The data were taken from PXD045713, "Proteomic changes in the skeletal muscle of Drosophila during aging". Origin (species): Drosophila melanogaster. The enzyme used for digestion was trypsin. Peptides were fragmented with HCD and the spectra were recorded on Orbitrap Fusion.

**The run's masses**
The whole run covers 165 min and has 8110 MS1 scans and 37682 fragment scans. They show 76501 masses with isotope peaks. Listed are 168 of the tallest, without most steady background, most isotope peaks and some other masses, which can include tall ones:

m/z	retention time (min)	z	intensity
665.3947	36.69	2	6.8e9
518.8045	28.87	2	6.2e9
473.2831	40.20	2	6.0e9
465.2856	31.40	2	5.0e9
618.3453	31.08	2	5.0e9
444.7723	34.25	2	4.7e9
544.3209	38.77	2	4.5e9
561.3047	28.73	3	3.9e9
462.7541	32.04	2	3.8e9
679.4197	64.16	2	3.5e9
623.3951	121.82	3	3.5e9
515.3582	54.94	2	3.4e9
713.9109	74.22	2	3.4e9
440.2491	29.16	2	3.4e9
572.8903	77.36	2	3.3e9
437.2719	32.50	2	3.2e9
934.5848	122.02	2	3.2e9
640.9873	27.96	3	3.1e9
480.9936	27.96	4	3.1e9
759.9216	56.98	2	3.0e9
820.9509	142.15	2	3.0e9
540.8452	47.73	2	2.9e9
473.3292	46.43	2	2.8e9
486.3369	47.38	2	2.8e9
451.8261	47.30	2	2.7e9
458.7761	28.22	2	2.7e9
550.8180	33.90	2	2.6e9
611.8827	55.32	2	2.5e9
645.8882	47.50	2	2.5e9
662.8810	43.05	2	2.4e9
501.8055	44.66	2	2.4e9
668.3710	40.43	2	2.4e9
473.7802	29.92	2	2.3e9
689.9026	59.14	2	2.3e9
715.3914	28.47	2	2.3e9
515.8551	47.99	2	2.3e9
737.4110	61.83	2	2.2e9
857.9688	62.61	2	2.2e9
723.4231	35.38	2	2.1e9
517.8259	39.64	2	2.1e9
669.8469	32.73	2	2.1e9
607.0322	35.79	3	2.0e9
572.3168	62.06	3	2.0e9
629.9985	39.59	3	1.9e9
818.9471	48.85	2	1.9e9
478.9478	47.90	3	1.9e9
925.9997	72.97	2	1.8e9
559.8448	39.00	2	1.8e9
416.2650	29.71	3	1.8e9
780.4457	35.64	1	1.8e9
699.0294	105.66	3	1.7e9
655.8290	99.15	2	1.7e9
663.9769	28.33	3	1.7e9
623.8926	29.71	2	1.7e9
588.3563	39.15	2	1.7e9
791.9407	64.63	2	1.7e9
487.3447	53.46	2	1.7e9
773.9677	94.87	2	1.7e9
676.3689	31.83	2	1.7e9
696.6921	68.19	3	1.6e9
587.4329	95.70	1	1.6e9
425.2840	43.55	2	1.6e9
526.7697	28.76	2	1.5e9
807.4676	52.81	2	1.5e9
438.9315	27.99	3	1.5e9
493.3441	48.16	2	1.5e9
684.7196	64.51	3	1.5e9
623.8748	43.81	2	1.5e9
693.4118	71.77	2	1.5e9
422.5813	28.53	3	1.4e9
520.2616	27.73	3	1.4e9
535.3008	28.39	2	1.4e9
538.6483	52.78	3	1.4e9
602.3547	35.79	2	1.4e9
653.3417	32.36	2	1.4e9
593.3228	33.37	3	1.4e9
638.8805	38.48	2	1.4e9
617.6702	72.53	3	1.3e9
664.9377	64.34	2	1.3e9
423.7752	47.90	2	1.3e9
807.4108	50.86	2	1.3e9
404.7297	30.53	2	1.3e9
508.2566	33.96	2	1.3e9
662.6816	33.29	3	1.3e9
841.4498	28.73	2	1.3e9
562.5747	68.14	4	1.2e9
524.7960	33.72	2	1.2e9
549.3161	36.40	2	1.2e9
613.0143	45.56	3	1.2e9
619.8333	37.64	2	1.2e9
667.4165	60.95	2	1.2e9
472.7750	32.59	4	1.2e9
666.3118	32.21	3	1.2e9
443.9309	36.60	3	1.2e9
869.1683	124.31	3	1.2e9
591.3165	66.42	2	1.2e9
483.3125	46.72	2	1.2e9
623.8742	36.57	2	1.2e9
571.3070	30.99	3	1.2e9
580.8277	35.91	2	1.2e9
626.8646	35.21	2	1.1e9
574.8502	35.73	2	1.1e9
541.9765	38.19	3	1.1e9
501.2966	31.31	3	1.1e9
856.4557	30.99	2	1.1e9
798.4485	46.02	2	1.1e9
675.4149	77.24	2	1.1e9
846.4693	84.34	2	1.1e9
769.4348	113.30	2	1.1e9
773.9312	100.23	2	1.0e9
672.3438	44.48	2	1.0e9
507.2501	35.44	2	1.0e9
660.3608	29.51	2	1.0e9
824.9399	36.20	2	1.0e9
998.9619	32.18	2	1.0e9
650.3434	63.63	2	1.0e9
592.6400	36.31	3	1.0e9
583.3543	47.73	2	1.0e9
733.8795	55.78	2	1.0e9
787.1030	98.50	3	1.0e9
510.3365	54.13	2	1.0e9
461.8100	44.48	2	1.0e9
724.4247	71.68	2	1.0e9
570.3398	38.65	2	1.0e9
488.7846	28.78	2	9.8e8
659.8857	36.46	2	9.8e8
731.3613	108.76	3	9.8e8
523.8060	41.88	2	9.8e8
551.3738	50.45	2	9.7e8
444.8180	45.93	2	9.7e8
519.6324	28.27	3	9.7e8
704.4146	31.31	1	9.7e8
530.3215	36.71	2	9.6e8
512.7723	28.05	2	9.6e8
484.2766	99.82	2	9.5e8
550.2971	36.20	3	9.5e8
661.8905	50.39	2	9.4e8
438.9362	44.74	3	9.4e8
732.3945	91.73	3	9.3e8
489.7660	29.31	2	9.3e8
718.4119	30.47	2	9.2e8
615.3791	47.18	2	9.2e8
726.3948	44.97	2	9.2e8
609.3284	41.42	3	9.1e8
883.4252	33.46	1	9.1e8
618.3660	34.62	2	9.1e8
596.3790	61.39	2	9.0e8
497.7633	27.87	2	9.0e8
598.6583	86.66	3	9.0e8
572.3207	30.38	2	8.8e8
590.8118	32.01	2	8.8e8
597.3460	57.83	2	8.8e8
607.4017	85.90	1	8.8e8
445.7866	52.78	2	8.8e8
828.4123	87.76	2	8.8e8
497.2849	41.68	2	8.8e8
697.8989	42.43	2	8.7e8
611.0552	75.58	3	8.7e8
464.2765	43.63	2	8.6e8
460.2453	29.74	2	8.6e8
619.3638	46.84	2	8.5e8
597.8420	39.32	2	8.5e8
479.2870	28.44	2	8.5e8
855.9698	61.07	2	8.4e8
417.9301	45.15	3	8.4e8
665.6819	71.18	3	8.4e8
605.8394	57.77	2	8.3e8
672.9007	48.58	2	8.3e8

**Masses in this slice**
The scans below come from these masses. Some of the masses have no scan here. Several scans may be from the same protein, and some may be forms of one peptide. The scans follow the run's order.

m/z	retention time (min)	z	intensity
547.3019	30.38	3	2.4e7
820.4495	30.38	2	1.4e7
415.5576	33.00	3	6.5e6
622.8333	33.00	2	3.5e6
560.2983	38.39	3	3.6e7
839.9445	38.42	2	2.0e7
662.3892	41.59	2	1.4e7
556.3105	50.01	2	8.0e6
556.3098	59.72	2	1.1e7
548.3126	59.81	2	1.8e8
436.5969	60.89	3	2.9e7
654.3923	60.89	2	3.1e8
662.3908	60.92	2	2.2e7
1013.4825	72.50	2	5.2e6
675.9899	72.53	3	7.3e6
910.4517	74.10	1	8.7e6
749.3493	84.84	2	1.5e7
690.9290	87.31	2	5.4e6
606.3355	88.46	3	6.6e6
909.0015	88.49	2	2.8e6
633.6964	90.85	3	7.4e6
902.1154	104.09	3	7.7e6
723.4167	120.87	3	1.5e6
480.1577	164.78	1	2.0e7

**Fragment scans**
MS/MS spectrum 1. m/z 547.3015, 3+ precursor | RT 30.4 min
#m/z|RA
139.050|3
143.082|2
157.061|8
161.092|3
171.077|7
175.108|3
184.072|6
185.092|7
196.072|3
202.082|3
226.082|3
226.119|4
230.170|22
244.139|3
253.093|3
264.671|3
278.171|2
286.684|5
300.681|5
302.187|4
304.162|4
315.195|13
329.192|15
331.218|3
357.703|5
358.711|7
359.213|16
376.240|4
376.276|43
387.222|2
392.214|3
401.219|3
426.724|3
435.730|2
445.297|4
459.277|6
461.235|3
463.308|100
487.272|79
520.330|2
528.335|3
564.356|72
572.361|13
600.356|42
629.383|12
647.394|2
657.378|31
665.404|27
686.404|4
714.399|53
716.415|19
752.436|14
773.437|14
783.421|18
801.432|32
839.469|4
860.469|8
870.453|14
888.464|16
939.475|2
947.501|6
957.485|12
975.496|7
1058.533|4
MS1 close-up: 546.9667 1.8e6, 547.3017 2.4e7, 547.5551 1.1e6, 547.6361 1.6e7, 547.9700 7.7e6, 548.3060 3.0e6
Best candidate: (+229.16)-EQIGGSSSTTSK(+229.16) 99%
Source protein: CIN85 and CD2AP related, isoform J (cindr, A0A0B4KI34)
Annotated peaks: {"y1": 376.276, "y2": 463.308, "y3": 564.356, "y4": 665.404, "y5": 752.436, "y6": 839.469, "b1": 359.213, "b2": 487.272, "b3": 600.356, "b4": 657.378, "b5": 714.399, "b6": 801.432, "b7": 888.464, "b8": 975.496, "y2-H2O": 445.297, "y4-H2O": 647.394, "b6-H2O": 783.421, "b7-H2O": 870.453, "b8-H2O": 957.485, "b9-H2O": 1058.533, "a1": 331.218, "a2": 459.277, "a3": 572.361, "a4": 629.383, "a5": 686.404, "a6": 773.437, "a7": 860.469, "a8": 947.501, "GGS-H2O internal": 184.072, "GGS internal": 202.082, "whole tag": 230.170}

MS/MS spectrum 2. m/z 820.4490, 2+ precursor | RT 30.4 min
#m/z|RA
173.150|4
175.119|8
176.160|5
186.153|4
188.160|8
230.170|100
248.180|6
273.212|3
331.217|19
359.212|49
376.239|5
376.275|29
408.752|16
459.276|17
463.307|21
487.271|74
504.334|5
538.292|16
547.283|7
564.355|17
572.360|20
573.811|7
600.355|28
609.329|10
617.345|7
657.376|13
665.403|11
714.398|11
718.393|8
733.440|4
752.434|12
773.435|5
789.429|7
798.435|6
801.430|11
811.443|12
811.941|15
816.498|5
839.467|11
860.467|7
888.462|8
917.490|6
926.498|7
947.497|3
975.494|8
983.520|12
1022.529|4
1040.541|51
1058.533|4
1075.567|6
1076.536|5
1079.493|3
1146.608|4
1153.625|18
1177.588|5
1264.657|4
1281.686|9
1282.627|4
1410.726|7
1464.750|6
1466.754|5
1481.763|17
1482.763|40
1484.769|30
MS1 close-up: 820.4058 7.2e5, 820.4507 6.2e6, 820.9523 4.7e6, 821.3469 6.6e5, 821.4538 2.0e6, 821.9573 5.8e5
The same neutral mass as scan 1, in a different charge state and at about the same time. Recurring here: that scan's b7, b8, y1, y2, y3, y4, y5 and y6.
Best candidate: (+229.16)-EQIGGSSSTTSK(+229.16) 99%
Source protein: CIN85 and CD2AP related, isoform J (cindr, A0A0B4KI34)
Annotated peaks: {"y1": 376.275, "y2": 463.307, "y3": 564.355, "y4": 665.403, "y5": 752.434, "y6": 839.467, "y7": 926.498, "y8": 983.520, "y9": 1040.541, "y10": 1153.625, "y11": 1281.686, "b1": 359.212, "b2": 487.271, "b3": 600.355, "b4": 657.376, "b5": 714.398, "b6": 801.430, "b7": 888.462, "b8": 975.494, "b9": 1076.536, "b10": 1177.588, "y9-H2O": 1022.529, "y11-NH3": 1264.657, "b9-H2O": 1058.533, "a1": 331.217, "a2": 459.276, "a3": 572.360, "a6": 773.435, "a7": 860.467, "a8": 947.497, "precursor-H2O++": 811.443, "precursor-NH3++": 811.941, "whole tag": 230.170}

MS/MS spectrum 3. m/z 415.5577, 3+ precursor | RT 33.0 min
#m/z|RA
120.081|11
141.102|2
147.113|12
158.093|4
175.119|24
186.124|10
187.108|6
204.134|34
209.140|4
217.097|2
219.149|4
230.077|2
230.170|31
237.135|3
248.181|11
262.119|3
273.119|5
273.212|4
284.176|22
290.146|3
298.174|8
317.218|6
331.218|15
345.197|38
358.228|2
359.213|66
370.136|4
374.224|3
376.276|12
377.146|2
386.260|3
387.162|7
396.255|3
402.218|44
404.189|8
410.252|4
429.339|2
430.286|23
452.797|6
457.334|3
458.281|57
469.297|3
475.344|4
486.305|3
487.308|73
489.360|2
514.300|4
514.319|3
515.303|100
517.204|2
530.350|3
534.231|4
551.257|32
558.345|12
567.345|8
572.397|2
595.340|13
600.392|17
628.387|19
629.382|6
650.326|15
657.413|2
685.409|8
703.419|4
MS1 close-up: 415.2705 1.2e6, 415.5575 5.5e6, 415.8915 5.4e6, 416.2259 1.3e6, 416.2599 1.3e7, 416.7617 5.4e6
Best candidate: (+229.16)-EVHVFNDR 99%
Source protein: HMG-coA reductase degradation 3, isoform A (Hrd3, Q9V415)
Annotated peaks: {"y1": 175.119, "y2": 290.146, "y3": 404.189, "y4": 551.257, "y5": 650.326, "b1": 359.213, "b2": 458.281, "b3": 595.340, "b3++": 298.174, "y1-NH3": 158.093, "y2-NH3": 273.119, "y3-NH3": 387.162, "y4-NH3": 534.231, "a1": 331.218, "a2": 430.286, "a3": 567.345, "FND internal": 377.146, "imm(F)": 120.081, "whole tag": 230.170}

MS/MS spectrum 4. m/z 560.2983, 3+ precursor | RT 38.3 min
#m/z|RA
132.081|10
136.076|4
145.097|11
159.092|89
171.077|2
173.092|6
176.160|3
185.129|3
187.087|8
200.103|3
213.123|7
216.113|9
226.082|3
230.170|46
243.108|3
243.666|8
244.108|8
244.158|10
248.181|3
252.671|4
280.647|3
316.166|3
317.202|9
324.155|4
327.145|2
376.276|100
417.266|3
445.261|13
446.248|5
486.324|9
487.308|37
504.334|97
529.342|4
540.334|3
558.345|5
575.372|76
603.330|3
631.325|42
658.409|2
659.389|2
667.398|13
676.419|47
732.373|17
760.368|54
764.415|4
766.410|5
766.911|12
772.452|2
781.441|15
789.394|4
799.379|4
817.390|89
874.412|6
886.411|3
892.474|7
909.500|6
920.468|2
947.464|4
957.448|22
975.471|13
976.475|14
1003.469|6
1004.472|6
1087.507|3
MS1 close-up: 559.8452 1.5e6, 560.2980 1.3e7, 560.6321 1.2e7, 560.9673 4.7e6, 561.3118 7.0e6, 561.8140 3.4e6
Best candidate: (+229.16)-SQDAEGWTAQK(+229.16) 99%
Source protein: Protein argonaute-2 (AGO2, Q9VUQ5)
Annotated peaks: {"y1": 376.276, "y2": 504.334, "y2++": 252.671, "y3": 575.372, "y4": 676.419, "b1": 317.202, "b2": 445.261, "b4": 631.325, "b5": 760.368, "b6": 817.390, "b7": 1003.469, "y2-H2O": 486.324, "y2-NH3": 487.308, "y2-NH3++": 244.158, "y3-NH3": 558.345, "y4-H2O": 658.409, "y4-NH3": 659.389, "b6-H2O": 799.379, "a2": 417.266, "a4": 603.330, "a5": 732.373, "a6": 789.394, "a7": 975.471, "TA-CO internal": 145.097, "TA internal": 173.092, "AQ internal": 200.103, "GW-CO internal": 216.113, "GW internal": 244.108, "imm(W)": 159.092, "whole tag": 230.170, "a7 13C": 976.475, "b7 13C": 1004.472}

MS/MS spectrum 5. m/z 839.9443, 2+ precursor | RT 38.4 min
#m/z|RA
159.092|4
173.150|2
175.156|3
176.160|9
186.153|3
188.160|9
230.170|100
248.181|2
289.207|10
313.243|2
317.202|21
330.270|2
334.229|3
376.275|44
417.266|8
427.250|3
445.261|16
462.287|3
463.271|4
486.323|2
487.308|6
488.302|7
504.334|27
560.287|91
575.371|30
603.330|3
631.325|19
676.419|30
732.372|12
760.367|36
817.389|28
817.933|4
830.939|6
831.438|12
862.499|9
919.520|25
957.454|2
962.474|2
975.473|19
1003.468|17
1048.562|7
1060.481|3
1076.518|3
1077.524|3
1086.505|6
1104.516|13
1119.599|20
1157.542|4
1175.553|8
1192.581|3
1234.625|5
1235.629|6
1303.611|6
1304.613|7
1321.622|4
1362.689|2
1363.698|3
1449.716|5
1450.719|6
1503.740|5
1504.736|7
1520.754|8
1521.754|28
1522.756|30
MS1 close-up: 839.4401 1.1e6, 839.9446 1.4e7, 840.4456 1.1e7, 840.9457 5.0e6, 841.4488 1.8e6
Same neutral mass as scan 4, at another charge and at about the same time. Shared peaks include scan 4's b4, b5, b6, b7, y1, y2, y3 and y4.
Best candidate: (+229.16)-SQDAEGWTAQK(+229.16) 99%
Source protein: Protein argonaute-2 (AGO2, Q9VUQ5)
Annotated peaks: {"y1": 376.275, "y2": 504.334, "y3": 575.371, "y4": 676.419, "y5": 862.499, "y6": 919.520, "y7": 1048.562, "y8": 1119.599, "y9": 1234.625, "y10": 1362.689, "b1": 317.202, "b2": 445.261, "b3": 560.287, "b4": 631.325, "b5": 760.367, "b6": 817.389, "b7": 1003.468, "b8": 1104.516, "b9": 1175.553, "b10": 1303.611, "y2-H2O": 486.323, "y2-NH3": 487.308, "b2-H2O": 427.250, "b8-H2O": 1086.505, "b9-H2O": 1157.542, "a1": 289.207, "a2": 417.266, "a4": 603.330, "a5": 732.372, "a7": 975.473, "a8": 1076.518, "precursor-H2O++": 830.939, "precursor-NH3++": 831.438, "imm(W)": 159.092, "whole tag": 230.170, "a8 13C": 1077.524, "y9 13C": 1235.629, "b10 13C": 1304.613, "y10 13C": 1363.698}

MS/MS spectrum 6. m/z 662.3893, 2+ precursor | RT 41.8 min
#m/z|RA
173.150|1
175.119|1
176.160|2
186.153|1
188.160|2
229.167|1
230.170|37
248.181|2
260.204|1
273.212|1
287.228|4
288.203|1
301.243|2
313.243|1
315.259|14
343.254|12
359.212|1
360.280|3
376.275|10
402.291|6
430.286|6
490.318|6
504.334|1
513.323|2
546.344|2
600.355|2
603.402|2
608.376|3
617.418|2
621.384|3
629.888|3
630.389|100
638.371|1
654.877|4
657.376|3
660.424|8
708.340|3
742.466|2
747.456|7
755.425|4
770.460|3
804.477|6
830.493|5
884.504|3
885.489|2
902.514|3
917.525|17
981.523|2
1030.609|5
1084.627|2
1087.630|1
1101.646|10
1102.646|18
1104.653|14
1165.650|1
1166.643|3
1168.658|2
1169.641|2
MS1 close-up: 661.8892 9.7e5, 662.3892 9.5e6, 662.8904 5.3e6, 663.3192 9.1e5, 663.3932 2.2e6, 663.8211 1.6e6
Best candidate: (+229.16)-ISM(+15.99)SGLNK(+229.16) 99%
Source protein: Aspartate aminotransferase, cytoplasmic (Got1, Q8IHB4)
Annotated peaks: {"y1": 376.275, "y2": 490.318, "y3": 603.402, "y4": 660.424, "y5": 747.456, "y7": 981.523, "b1": 343.254, "b2": 430.286, "y6-CH4SO": 830.493, "y7-CH4SO": 917.525, "b3-CH4SO": 513.323, "b4-CH4SO": 600.355, "b5-CH4SO": 657.376, "b6-CH4SO": 770.460, "b7-CH4SO": 884.504, "a1": 315.259, "a2": 402.291, "precursor-CH4SO++": 630.389, "whole tag": 230.170}

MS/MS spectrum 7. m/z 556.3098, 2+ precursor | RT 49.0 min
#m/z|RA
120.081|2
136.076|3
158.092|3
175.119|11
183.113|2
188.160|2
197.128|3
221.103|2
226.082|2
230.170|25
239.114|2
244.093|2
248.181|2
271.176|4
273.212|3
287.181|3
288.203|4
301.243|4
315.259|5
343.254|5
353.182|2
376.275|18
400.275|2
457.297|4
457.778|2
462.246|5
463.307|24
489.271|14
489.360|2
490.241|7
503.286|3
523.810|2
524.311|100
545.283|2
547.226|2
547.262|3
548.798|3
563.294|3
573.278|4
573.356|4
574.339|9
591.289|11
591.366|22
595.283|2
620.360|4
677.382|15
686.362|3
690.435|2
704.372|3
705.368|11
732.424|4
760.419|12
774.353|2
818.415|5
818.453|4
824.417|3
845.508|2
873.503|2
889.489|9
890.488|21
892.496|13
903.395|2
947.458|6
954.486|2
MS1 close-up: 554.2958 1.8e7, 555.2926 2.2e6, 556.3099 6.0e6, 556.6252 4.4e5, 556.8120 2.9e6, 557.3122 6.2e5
Best candidate: (+229.16)-LGGYGM(+15.99)LR 90%
Source protein: NADH-ubiquinone oxidoreductase chain 4 (mt:ND4, P18931)
Annotated peaks: {"y1": 175.119, "y2": 288.203, "b1": 343.254, "b2": 400.275, "b3": 457.297, "b4": 620.360, "b5": 677.382, "b6": 824.417, "y1-NH3": 158.092, "y2-NH3": 271.176, "y7-CH4SO": 705.368, "b6-CH4SO": 760.419, "b7-CH4SO": 873.503, "a1": 315.259, "precursor-CH4SO++": 524.311, "imm(Y)": 136.076, "whole tag": 230.170}

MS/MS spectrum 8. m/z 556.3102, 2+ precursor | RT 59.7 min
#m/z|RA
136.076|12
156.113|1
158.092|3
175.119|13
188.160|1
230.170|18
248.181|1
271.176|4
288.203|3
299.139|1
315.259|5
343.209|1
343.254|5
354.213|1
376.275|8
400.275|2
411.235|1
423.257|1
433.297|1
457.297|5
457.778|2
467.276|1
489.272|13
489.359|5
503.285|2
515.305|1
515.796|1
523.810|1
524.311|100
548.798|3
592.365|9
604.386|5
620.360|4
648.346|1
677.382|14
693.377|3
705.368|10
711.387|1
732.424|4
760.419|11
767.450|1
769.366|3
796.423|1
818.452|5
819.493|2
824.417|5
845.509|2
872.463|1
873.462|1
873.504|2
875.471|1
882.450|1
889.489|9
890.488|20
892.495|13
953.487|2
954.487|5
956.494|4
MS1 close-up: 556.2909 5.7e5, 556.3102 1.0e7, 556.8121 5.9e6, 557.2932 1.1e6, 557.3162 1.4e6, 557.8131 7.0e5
Same precursor as scan 7, but 11 min later. The peaks in common include that scan's b1, b2, b3, b4, b5, b6, y1 and y2.
Best candidate: (+229.16)-LGGYGM(+15.99)LR 99%
Source protein: NADH-ubiquinone oxidoreductase chain 4 (mt:ND4, P18931)
Annotated peaks: {"y1": 175.119, "y2": 288.203, "y7": 769.366, "b1": 343.254, "b2": 400.275, "b3": 457.297, "b4": 620.360, "b5": 677.382, "b6": 824.417, "y1-NH3": 158.092, "y2-NH3": 271.176, "y6-CH4SO": 648.346, "y7-CH4SO": 705.368, "b6-CH4SO": 760.419, "b7-CH4SO": 873.504, "a1": 315.259, "a4": 592.365, "a6": 796.423, "precursor-CH4SO++": 524.311, "imm(Y)": 136.076, "whole tag": 230.170}

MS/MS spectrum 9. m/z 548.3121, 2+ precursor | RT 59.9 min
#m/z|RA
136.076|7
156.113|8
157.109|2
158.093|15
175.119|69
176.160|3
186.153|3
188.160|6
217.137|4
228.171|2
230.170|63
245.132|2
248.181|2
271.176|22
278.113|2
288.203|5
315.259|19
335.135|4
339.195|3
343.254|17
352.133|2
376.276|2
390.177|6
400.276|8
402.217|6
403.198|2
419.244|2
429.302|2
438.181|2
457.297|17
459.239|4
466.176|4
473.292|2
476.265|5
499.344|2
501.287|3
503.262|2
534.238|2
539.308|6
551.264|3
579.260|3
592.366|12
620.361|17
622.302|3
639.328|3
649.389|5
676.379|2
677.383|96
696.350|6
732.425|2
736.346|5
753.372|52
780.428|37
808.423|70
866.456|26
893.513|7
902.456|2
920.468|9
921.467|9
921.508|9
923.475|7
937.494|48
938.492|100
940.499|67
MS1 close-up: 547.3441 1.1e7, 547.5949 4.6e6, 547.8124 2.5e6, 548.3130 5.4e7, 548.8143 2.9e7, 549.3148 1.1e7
Against scan 7, the neutral mass is about 16.00 Da lighter. Shared peaks include that scan's b1, b2, b3, b4, b5, y1 and y2. Shifted by that mass: scan 7's b6 to 808.423.
Best candidate: (+229.16)-LGGYGMLR 99%
Source protein: NADH-ubiquinone oxidoreductase chain 4 (mt:ND4, P18931)
Annotated peaks: {"y1": 175.119, "y2": 288.203, "y3": 419.244, "y4": 476.265, "y5": 639.328, "y6": 696.350, "y7": 753.372, "b1": 343.254, "b2": 400.276, "b3": 457.297, "b4": 620.361, "b5": 677.383, "b6": 808.423, "b7": 921.508, "y1-H2O": 157.109, "y1-NH3": 158.093, "y2-NH3": 271.176, "y3-NH3": 402.217, "y4-NH3": 459.239, "y5-NH3": 622.302, "y7-NH3": 736.346, "a1": 315.259, "a3": 429.302, "a4": 592.366, "a5": 649.389, "a6": 780.428, "a7": 893.513, "precursor-H2O++": 539.308, "ML-CO internal": 217.137, "ML internal": 245.132, "GGY internal": 278.113, "GGYG internal": 335.135, "YGM internal": 352.133, "imm(Y)": 136.076, "whole tag": 230.170}

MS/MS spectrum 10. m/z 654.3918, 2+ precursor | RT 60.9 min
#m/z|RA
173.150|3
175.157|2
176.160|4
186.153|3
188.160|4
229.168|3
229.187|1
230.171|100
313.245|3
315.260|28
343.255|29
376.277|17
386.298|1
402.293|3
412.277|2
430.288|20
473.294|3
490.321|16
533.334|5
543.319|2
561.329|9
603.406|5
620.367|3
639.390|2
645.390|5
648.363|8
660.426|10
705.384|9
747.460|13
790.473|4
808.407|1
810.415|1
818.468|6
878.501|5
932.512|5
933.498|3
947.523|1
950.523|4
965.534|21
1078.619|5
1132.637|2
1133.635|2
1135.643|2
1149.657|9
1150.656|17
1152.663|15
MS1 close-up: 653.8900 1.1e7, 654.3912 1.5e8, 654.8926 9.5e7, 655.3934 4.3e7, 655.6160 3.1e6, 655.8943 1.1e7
Against scan 6, this peptide measures about 16.00 Da lighter. Recurring here: scan 6's b1, b2, y1, y2, y3, y4 and y5. Shifted by that mass: that scan's y7 to 965.534.
Best candidate: (+229.16)-ISMSGLNK(+229.16) 99%
Source protein: Aspartate aminotransferase, cytoplasmic (Got1, Q8IHB4)
Annotated peaks: {"y1": 376.277, "y2": 490.321, "y3": 603.406, "y4": 660.426, "y5": 747.460, "y6": 878.501, "y7": 965.534, "b1": 343.255, "b2": 430.288, "b3": 561.329, "b4": 648.363, "b5": 705.384, "b6": 818.468, "b7": 932.512, "y2-NH3": 473.294, "y7-H2O": 947.523, "b2-H2O": 412.277, "b3-H2O": 543.319, "a1": 315.260, "a2": 402.293, "a3": 533.334, "a4": 620.367, "a6": 790.473, "precursor-H2O++": 645.390, "whole tag": 230.171}

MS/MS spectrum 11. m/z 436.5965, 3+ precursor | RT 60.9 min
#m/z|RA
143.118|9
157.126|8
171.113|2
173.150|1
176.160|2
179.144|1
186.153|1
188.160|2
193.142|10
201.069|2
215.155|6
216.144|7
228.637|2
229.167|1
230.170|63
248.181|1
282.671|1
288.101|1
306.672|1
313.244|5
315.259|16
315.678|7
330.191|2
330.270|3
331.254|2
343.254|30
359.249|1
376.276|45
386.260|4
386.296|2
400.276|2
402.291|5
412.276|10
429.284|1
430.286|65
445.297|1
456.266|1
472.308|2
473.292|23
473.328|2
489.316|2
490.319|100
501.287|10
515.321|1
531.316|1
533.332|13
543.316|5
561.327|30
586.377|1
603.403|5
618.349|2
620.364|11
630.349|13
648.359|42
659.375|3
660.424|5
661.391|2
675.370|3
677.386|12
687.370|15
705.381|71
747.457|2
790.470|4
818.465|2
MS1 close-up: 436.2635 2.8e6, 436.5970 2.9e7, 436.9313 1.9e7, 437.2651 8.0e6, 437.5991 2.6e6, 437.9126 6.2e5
Same neutral mass as scan 10, in a different charge state and at about the same time. Recurring here: that scan's b4, b5, b6, y1, y2, y3, y4 and y5.
Best candidate: (+229.16)-ISMSGLNK(+229.16) 99%
Source protein: Aspartate aminotransferase, cytoplasmic (Got1, Q8IHB4)
Annotated peaks: {"y1": 376.276, "y2": 490.319, "y3": 603.403, "y4": 660.424, "y5": 747.457, "b1": 343.254, "b2": 430.286, "b3": 561.327, "b4": 648.359, "b5": 705.381, "b6": 818.465, "y1-NH3": 359.249, "y2-H2O": 472.308, "y2-NH3": 473.292, "y3-NH3": 586.377, "b2-H2O": 412.276, "b3-H2O": 543.316, "b4-H2O": 630.349, "b5-H2O": 687.370, "a1": 315.259, "a2": 402.291, "a3": 533.332, "a4": 620.364, "a5": 677.386, "a6": 790.470, "GL-CO internal": 143.118, "GL internal": 171.113, "whole tag": 230.170}

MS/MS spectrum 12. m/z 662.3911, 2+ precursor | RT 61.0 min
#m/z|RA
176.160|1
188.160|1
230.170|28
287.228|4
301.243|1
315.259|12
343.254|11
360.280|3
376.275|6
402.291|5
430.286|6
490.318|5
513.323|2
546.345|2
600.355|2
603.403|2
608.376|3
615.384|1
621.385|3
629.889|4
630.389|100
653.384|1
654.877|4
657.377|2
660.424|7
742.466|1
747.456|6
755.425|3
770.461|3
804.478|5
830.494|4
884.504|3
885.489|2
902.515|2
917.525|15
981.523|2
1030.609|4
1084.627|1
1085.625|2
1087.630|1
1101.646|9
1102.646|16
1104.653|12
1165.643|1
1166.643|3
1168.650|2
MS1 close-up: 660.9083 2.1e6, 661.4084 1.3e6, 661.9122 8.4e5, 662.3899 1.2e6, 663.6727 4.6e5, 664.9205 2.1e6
Same precursor as scan 6, but 19 min later. The peaks in common include scan 6's b1, b2, y1, y2, y3, y4, y5 and y7.
Best candidate: (+229.16)-ISM(+15.99)SGLNK(+229.16) 99%
Source protein: Aspartate aminotransferase, cytoplasmic (Got1, Q8IHB4)
Annotated peaks: {"y1": 376.275, "y2": 490.318, "y3": 603.403, "y4": 660.424, "y5": 747.456, "y7": 981.523, "b1": 343.254, "b2": 430.286, "y6-CH4SO": 830.494, "y7-CH4SO": 917.525, "b3-CH4SO": 513.323, "b4-CH4SO": 600.355, "b5-CH4SO": 657.377, "b6-CH4SO": 770.461, "b7-CH4SO": 884.504, "a1": 315.259, "a2": 402.291, "precursor-CH4SO++": 630.389, "precursor-H2O++": 653.384, "whole tag": 230.170}

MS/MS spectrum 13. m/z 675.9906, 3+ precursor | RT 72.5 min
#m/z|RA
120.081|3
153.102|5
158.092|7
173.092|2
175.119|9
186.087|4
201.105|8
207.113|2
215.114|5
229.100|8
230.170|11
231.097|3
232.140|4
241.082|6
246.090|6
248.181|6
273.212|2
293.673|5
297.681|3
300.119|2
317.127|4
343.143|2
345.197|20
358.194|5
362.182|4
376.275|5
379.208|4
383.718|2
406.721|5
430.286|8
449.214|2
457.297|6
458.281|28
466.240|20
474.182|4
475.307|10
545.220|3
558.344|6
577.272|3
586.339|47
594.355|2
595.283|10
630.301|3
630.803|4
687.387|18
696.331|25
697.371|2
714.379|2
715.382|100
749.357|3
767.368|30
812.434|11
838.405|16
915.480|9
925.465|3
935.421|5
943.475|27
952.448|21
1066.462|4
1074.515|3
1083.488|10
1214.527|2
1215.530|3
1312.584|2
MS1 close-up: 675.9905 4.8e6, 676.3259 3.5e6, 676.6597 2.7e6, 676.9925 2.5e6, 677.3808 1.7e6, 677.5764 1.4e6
Best candidate: (+229.16)-DIQEPMMNAATESFGR 99%
Source protein: Ubiquilin-like protein (Ubqn, Q9VWD9)
Annotated peaks: {"y1": 175.119, "y2": 232.140, "y3": 379.208, "y4": 466.240, "y5": 595.283, "y6": 696.331, "y7": 767.368, "y8": 838.405, "y9": 952.448, "y10": 1083.488, "y11": 1214.527, "b1": 345.197, "b2": 458.281, "b3": 586.339, "b4": 715.382, "b5": 812.434, "b6": 943.475, "b7": 1074.515, "y1-NH3": 158.092, "y2-NH3": 215.114, "y3-NH3": 362.182, "y4-NH3": 449.214, "y5-H2O": 577.272, "y7-H2O": 749.357, "y9-NH3": 935.421, "y10-NH3": 1066.462, "b4-H2O": 697.371, "b6-H2O": 925.465, "a2": 430.286, "a3": 558.344, "a4": 687.387, "a6": 915.480, "AT internal": 173.092, "NA internal": 186.087, "PM-CO internal": 201.105, "PM internal": 229.100, "TE internal": 231.097, "MN internal": 246.090, "MNA internal": 317.127, "PMMN internal": 474.182, "PMMNA internal": 545.220, "imm(F)": 120.081, "whole tag": 230.170, "y11 13C": 1215.530}

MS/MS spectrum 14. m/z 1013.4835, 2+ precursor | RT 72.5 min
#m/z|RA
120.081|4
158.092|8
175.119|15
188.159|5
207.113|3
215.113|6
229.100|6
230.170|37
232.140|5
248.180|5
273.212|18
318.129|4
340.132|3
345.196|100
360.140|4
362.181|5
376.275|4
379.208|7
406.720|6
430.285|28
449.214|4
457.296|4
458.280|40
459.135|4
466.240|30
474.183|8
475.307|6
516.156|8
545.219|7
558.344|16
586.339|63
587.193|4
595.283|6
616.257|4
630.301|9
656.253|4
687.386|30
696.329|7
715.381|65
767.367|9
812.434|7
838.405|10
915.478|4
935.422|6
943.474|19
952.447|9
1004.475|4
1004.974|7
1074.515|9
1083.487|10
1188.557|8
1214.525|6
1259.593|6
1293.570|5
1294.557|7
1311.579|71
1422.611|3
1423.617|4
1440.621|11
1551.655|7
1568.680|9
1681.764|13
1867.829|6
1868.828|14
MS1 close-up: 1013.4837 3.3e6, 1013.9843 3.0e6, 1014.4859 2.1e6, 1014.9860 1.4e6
Same neutral mass as scan 13, in a different charge state and at about the same time. Recurring here: that scan's y4, y5, y6, y7, y8, y9, y10 and y11.
Best candidate: (+229.16)-DIQEPMMNAATESFGR 99%
Source protein: Ubiquilin-like protein (Ubqn, Q9VWD9)
Annotated peaks: {"y1": 175.119, "y2": 232.140, "y3": 379.208, "y4": 466.240, "y5": 595.283, "y6": 696.329, "y7": 767.367, "y8": 838.405, "y9": 952.447, "y10": 1083.487, "y11": 1214.525, "y12": 1311.579, "y13": 1440.621, "y14": 1568.680, "y15": 1681.764, "b1": 345.196, "b2": 458.280, "b3": 586.339, "b4": 715.381, "b5": 812.434, "b6": 943.474, "b7": 1074.515, "b8": 1188.557, "b9": 1259.593, "y1-NH3": 158.092, "y2-NH3": 215.113, "y3-NH3": 362.181, "y4-NH3": 449.214, "y9-NH3": 935.422, "y12-H2O": 1293.570, "y12-NH3": 1294.557, "y13-H2O": 1422.611, "y14-NH3": 1551.655, "a2": 430.285, "a3": 558.344, "a4": 687.386, "a6": 915.478, "precursor-H2O++": 1004.475, "precursor-NH3++": 1004.974, "PM internal": 229.100, "TES internal": 318.129, "PMM internal": 360.140, "PMMN internal": 474.183, "PMMNA internal": 545.219, "PMMNAA internal": 616.257, "imm(F)": 120.081, "whole tag": 230.170, "y13-H2O 13C": 1423.617}

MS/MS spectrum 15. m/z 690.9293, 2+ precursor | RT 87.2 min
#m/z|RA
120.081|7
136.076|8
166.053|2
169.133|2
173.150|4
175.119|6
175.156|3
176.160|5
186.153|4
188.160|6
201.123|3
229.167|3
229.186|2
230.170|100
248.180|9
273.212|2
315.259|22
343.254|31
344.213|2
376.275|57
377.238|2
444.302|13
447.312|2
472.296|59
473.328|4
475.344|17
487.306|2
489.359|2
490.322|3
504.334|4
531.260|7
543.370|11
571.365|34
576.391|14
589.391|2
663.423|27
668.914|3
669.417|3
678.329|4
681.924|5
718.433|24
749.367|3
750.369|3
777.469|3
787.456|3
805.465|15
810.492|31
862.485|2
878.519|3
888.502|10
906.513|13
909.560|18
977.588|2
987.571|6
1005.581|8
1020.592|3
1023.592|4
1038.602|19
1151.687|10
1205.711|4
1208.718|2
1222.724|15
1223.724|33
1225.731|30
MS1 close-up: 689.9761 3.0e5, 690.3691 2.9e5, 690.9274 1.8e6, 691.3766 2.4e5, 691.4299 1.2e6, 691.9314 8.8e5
Best candidate: (+229.16)-LEVFSTVK(+229.16) 99%
Source protein: receptor protein-tyrosine kinase (Egfr-RB, E3CTP2)
Annotated peaks: {"y1": 376.275, "y2": 475.344, "y3": 576.391, "y4": 663.423, "y5": 810.492, "y6": 909.560, "y7": 1038.602, "b1": 343.254, "b2": 472.296, "b3": 571.365, "b4": 718.433, "b5": 805.465, "b6": 906.513, "b7": 1005.581, "y7-H2O": 1020.592, "b5-H2O": 787.456, "b6-H2O": 888.502, "b7-H2O": 987.571, "a1": 315.259, "a2": 444.302, "a3": 543.370, "a5": 777.469, "a6": 878.519, "a7": 977.588, "precursor-H2O++": 681.924, "TV internal": 201.123, "imm(F)": 120.081, "whole tag": 230.170}

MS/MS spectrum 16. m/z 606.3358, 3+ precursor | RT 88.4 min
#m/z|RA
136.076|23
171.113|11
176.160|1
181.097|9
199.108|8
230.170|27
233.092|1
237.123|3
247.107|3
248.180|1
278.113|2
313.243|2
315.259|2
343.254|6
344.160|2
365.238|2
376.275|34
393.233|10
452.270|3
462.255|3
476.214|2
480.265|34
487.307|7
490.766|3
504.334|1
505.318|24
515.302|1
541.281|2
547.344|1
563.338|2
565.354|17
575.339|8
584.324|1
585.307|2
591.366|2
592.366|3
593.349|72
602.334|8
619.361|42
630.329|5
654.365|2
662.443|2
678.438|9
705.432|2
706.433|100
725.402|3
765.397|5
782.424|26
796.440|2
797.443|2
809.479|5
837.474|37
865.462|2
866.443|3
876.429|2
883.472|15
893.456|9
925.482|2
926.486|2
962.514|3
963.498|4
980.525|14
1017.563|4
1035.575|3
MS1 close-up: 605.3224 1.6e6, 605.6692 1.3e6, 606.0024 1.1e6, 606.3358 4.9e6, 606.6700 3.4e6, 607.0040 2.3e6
Best candidate: (+229.16)-YSILMPTYNEK(+229.16) 99%
Source protein: Dolichol-phosphate mannosyltransferase subunit 1 (Dpm1, Q9VIU7)
Annotated peaks: {"y1": 376.275, "y2": 505.318, "y3": 619.361, "y4": 782.424, "y5": 883.472, "y6": 980.525, "y6++": 490.766, "b1": 393.233, "b2": 480.265, "b3": 593.349, "b4": 706.433, "b5": 837.474, "b7": 1035.575, "y2-H2O": 487.307, "y3-NH3": 602.334, "y4-NH3": 765.397, "y5-H2O": 865.462, "y5-NH3": 866.443, "y6-H2O": 962.514, "y6-NH3": 963.498, "b2-H2O": 462.255, "b3-H2O": 575.339, "b7-H2O": 1017.563, "a1": 365.238, "a2": 452.270, "a3": 565.354, "a4": 678.438, "a5": 809.479, "PT-CO internal": 171.113, "PT-H2O internal": 181.097, "PT internal": 199.108, "YN internal": 278.113, "PTYN internal": 476.214, "imm(Y)": 136.076, "whole tag": 230.170}

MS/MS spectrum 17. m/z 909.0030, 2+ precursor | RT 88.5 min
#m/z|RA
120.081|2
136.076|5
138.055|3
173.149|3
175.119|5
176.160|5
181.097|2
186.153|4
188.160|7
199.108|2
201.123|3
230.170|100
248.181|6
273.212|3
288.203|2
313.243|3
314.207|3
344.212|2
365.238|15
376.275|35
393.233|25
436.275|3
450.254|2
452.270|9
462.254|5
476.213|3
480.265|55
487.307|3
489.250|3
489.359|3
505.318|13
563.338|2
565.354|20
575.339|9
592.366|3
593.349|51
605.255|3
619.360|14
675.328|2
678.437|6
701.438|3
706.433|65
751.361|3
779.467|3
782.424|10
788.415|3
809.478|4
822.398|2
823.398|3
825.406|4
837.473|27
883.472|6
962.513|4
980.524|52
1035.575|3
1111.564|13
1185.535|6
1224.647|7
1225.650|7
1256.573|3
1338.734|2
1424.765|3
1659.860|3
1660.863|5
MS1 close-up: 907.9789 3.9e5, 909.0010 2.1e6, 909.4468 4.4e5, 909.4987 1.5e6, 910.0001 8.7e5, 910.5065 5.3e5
Same neutral mass as scan 16, in a different charge state and at about the same time. The peaks in common include that scan's b5, b7, y1, y2, y3, y4, y5 and y6.
Best candidate: (+229.16)-YSILMPTYNEK(+229.16) 99%
Source protein: Dolichol-phosphate mannosyltransferase subunit 1 (Dpm1, Q9VIU7)
Annotated peaks: {"y1": 376.275, "y2": 505.318, "y3": 619.360, "y4": 782.424, "y5": 883.472, "y6": 980.524, "y7": 1111.564, "y8": 1224.647, "y10": 1424.765, "b1": 393.233, "b2": 480.265, "b3": 593.349, "b4": 706.433, "b5": 837.473, "b7": 1035.575, "y2-H2O": 487.307, "y6-H2O": 962.513, "b2-H2O": 462.254, "b3-H2O": 575.339, "a1": 365.238, "a2": 452.270, "a3": 565.354, "a4": 678.437, "a5": 809.478, "PT-H2O internal": 181.097, "PT internal": 199.108, "SI internal": 201.123, "SIL internal": 314.207, "PTYN internal": 476.213, "PTYNE internal": 605.255, "imm(Y)": 136.076, "whole tag": 230.170, "y8 13C": 1225.650}

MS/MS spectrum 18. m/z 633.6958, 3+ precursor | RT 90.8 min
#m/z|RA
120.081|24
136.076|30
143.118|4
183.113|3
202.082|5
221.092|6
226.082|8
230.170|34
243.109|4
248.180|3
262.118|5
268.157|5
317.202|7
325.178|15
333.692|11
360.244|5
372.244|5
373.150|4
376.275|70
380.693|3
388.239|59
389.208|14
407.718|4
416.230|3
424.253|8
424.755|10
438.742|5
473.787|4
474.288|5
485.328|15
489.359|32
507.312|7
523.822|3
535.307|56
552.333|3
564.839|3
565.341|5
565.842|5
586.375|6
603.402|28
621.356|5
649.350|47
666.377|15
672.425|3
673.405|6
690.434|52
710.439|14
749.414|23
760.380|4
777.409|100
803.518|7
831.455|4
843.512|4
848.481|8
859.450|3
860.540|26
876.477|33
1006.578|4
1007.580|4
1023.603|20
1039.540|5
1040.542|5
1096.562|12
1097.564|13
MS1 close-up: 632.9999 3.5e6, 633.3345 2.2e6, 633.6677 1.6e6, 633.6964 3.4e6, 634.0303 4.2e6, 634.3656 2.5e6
Best candidate: (+229.16)-SAFNQVYGLSNLK(+229.16) 99%
Source protein: Large ribosomal subunit protein bL20m (mRpL20, Q9VU36)
Annotated peaks: {"y1": 376.275, "y2": 489.359, "y3": 603.402, "y4": 690.434, "y5": 803.518, "y6": 860.540, "y7": 1023.603, "b1": 317.202, "b2": 388.239, "b3": 535.307, "b4": 649.350, "b5": 777.409, "b6": 876.477, "b7": 1039.540, "b8": 1096.562, "y3-NH3": 586.375, "y4-H2O": 672.425, "y4-NH3": 673.405, "y6-NH3": 843.512, "y7-NH3": 1006.578, "b5-NH3": 760.380, "b6-NH3": 859.450, "a2": 360.244, "a3": 507.312, "a4": 621.356, "a5": 749.414, "a6": 848.481, "SN internal": 202.082, "YG internal": 221.092, "NQ internal": 243.109, "FN internal": 262.118, "imm(F)": 120.081, "imm(Y)": 136.076, "whole tag": 230.170, "y7-NH3 13C": 1007.580, "b7 13C": 1040.542, "b8 13C": 1097.564}

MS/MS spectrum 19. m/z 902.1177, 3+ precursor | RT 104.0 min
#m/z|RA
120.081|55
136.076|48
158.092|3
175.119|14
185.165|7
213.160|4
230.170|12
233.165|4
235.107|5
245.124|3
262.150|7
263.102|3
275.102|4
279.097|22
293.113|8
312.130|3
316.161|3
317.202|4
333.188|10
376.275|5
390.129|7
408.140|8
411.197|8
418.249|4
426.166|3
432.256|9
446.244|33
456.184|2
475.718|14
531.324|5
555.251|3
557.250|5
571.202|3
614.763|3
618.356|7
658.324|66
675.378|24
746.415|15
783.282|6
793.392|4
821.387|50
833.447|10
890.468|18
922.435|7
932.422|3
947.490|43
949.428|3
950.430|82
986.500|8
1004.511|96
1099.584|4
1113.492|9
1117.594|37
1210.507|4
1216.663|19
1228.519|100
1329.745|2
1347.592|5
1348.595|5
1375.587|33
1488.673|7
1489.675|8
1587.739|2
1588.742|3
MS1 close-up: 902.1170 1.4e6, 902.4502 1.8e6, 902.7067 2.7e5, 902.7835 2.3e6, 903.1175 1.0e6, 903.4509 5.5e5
Best candidate: (+229.16)-SEPDYEYDFIVIGGGSAGSVVASR 99%
Source protein: Glucose dehydrogenase [FAD, quinone] (Gld, P18173)
Annotated peaks: {"y1": 175.119, "y2": 262.150, "y3": 333.188, "y4": 432.256, "y5": 531.324, "y6": 618.356, "y7": 675.378, "y8": 746.415, "y9": 833.447, "y10": 890.468, "y11": 947.490, "y12": 1004.511, "y13": 1117.594, "y14": 1216.663, "y15": 1329.745, "b1": 317.202, "b2": 446.244, "b4": 658.324, "b5": 821.387, "b6": 950.430, "b7": 1113.492, "b8": 1228.519, "b9": 1375.587, "b10": 1488.673, "b11": 1587.739, "y1-NH3": 158.092, "y2-NH3": 245.124, "y3-NH3": 316.161, "y12-H2O": 986.500, "y13-H2O": 1099.584, "b6-H2O": 932.422, "b8-H2O": 1210.507, "a2": 418.249, "a5": 793.392, "a6": 922.435, "a9": 1347.592, "IV-CO internal": 185.165, "IV internal": 213.160, "DF-CO internal": 235.107, "DF internal": 263.102, "YE-H2O internal": 275.102, "DY internal": 279.097, "YE internal": 293.113, "DYE-H2O internal": 390.129, "DYE internal": 408.140, "YDF internal": 426.166, "DYEY internal": 571.202, "PDYEYD internal": 783.282, "imm(F)": 120.081, "imm(Y)": 136.076, "whole tag": 230.170, "a9 13C": 1348.595, "b10 13C": 1489.675, "b11 13C": 1588.742}

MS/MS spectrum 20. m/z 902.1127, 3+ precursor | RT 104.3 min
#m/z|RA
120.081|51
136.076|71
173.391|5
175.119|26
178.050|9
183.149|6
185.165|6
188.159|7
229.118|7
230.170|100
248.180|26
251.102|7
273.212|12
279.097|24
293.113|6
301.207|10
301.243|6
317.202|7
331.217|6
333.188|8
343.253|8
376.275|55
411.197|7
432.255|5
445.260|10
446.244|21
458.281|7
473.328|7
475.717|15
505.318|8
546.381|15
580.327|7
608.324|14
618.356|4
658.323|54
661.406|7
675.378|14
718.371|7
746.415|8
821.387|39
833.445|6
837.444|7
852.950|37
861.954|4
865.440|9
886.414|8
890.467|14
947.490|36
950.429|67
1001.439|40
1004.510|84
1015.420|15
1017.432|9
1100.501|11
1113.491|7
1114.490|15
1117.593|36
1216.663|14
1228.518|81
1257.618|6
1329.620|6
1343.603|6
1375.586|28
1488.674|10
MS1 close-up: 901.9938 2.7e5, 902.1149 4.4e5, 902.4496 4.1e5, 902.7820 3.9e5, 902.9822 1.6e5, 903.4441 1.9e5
The same precursor as scan 19 and at about the same time. The peaks in common include that scan's y7, y8, y9, y10, y11, y12, y13 and y14.
Best candidate: (+229.16)-SEPDYEYDFIVIGGGSAGSVVASR 99%
Source protein: Glucose dehydrogenase [FAD, quinone] (Gld, P18173)
Annotated peaks: {"y1": 175.119, "y3": 333.188, "y4": 432.255, "y6": 618.356, "y7": 675.378, "y8": 746.415, "y9": 833.445, "y10": 890.467, "y11": 947.490, "y12": 1004.510, "y13": 1117.593, "y14": 1216.663, "b1": 317.202, "b2": 446.244, "b4": 658.323, "b5": 821.387, "b6": 950.429, "b7": 1113.491, "b8": 1228.518, "b9": 1375.586, "b10": 1488.674, "DY-CO internal": 251.102, "DY internal": 279.097, "YE internal": 293.113, "imm(F)": 120.081, "imm(Y)": 136.076, "whole tag": 230.170}

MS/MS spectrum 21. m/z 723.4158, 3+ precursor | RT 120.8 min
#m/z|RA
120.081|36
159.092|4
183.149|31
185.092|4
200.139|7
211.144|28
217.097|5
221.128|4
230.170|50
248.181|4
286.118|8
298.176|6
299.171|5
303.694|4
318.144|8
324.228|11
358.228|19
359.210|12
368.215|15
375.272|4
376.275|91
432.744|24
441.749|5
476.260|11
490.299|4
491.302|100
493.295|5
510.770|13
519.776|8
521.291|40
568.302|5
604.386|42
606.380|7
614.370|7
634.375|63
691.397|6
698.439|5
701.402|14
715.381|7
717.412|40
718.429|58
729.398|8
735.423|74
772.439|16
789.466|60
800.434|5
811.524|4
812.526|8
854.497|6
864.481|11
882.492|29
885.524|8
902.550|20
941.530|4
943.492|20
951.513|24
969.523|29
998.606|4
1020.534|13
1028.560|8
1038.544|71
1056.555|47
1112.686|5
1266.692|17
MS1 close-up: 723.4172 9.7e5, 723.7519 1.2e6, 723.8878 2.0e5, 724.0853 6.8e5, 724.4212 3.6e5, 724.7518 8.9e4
Best candidate: (+229.16)-QYITFSSPLLANIDK(+229.16) 99%
Source protein: NAD(P)H oxidoreductase RTN4IP1, mitochondrial (Rtn4ip1, Q8IPZ3)
Annotated peaks: {"y1": 376.275, "y2": 491.302, "y3": 604.386, "y4": 718.429, "y5": 789.466, "y6": 902.550, "y8": 1112.686, "y11++": 717.412, "b1": 358.228, "b2": 521.291, "b3": 634.375, "b4": 735.423, "b5": 882.492, "b6": 969.523, "b7": 1056.555, "b9": 1266.692, "y4-NH3": 701.402, "y5-NH3": 772.439, "y6-NH3": 885.524, "y7-NH3": 998.606, "b5-H2O": 864.481, "b6-H2O": 951.513, "b7-H2O": 1038.544, "a2": 493.295, "a3": 606.380, "a5": 854.497, "a6": 941.530, "a7": 1028.560, "PL-CO internal": 183.149, "SP internal": 185.092, "PL internal": 211.144, "SPL internal": 298.176, "LAN internal": 299.171, "PLL internal": 324.228, "imm(F)": 120.081, "whole tag": 230.170}

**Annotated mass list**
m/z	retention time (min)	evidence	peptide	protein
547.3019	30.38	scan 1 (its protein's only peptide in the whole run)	(+229.16)-EQIGGSSSTTSK(+229.16)	cindr (rests on one peptide)
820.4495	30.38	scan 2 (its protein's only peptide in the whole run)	(+229.16)-EQIGGSSSTTSK(+229.16)	cindr (rests on one peptide)
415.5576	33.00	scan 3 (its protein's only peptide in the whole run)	(+229.16)-EVHVFNDR	Hrd3 (rests on one peptide)
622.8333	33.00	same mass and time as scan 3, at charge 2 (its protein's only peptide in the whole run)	(+229.16)-EVHVFNDR	Hrd3 (rests on one peptide)
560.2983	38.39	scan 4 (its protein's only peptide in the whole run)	(+229.16)-SQDAEGWTAQK(+229.16)	AGO2 (rests on one peptide)
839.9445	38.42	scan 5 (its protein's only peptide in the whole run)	(+229.16)-SQDAEGWTAQK(+229.16)	AGO2 (rests on one peptide)
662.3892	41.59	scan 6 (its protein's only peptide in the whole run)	(+229.16)-ISM(+15.99)SGLNK(+229.16)	Got1 (rests on one peptide)
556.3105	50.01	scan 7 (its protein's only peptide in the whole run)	(+229.16)-LGGYGM(+15.99)LR	mt:ND4 (rests on one peptide)
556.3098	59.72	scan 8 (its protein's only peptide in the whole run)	(+229.16)-LGGYGM(+15.99)LR	mt:ND4 (rests on one peptide)
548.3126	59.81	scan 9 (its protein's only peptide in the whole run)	(+229.16)-LGGYGMLR	mt:ND4 (rests on one peptide)
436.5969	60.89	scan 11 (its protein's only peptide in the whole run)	(+229.16)-ISMSGLNK(+229.16)	Got1 (rests on one peptide)
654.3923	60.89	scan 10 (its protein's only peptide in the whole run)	(+229.16)-ISMSGLNK(+229.16)	Got1 (rests on one peptide)
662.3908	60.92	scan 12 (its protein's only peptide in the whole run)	(+229.16)-ISM(+15.99)SGLNK(+229.16)	Got1 (rests on one peptide)
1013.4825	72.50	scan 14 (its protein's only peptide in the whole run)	(+229.16)-DIQEPMMNAATESFGR	Ubqn (rests on one peptide)
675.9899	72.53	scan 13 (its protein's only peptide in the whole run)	(+229.16)-DIQEPMMNAATESFGR	Ubqn (rests on one peptide)
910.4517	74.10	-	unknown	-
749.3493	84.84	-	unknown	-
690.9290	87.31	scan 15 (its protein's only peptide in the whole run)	(+229.16)-LEVFSTVK(+229.16)	Egfr-RB (rests on one peptide)
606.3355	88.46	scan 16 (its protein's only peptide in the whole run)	(+229.16)-YSILMPTYNEK(+229.16)	Dpm1 (rests on one peptide)
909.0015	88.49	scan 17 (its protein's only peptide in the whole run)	(+229.16)-YSILMPTYNEK(+229.16)	Dpm1 (rests on one peptide)
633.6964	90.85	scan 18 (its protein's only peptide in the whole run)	(+229.16)-SAFNQVYGLSNLK(+229.16)	mRpL20 (rests on one peptide)
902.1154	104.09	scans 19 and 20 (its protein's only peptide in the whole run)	(+229.16)-SEPDYEYDFIVIGGGSAGSVVASR	Gld (rests on one peptide)
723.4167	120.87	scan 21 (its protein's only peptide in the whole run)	(+229.16)-QYITFSSPLLANIDK(+229.16)	Rtn4ip1 (rests on one peptide)
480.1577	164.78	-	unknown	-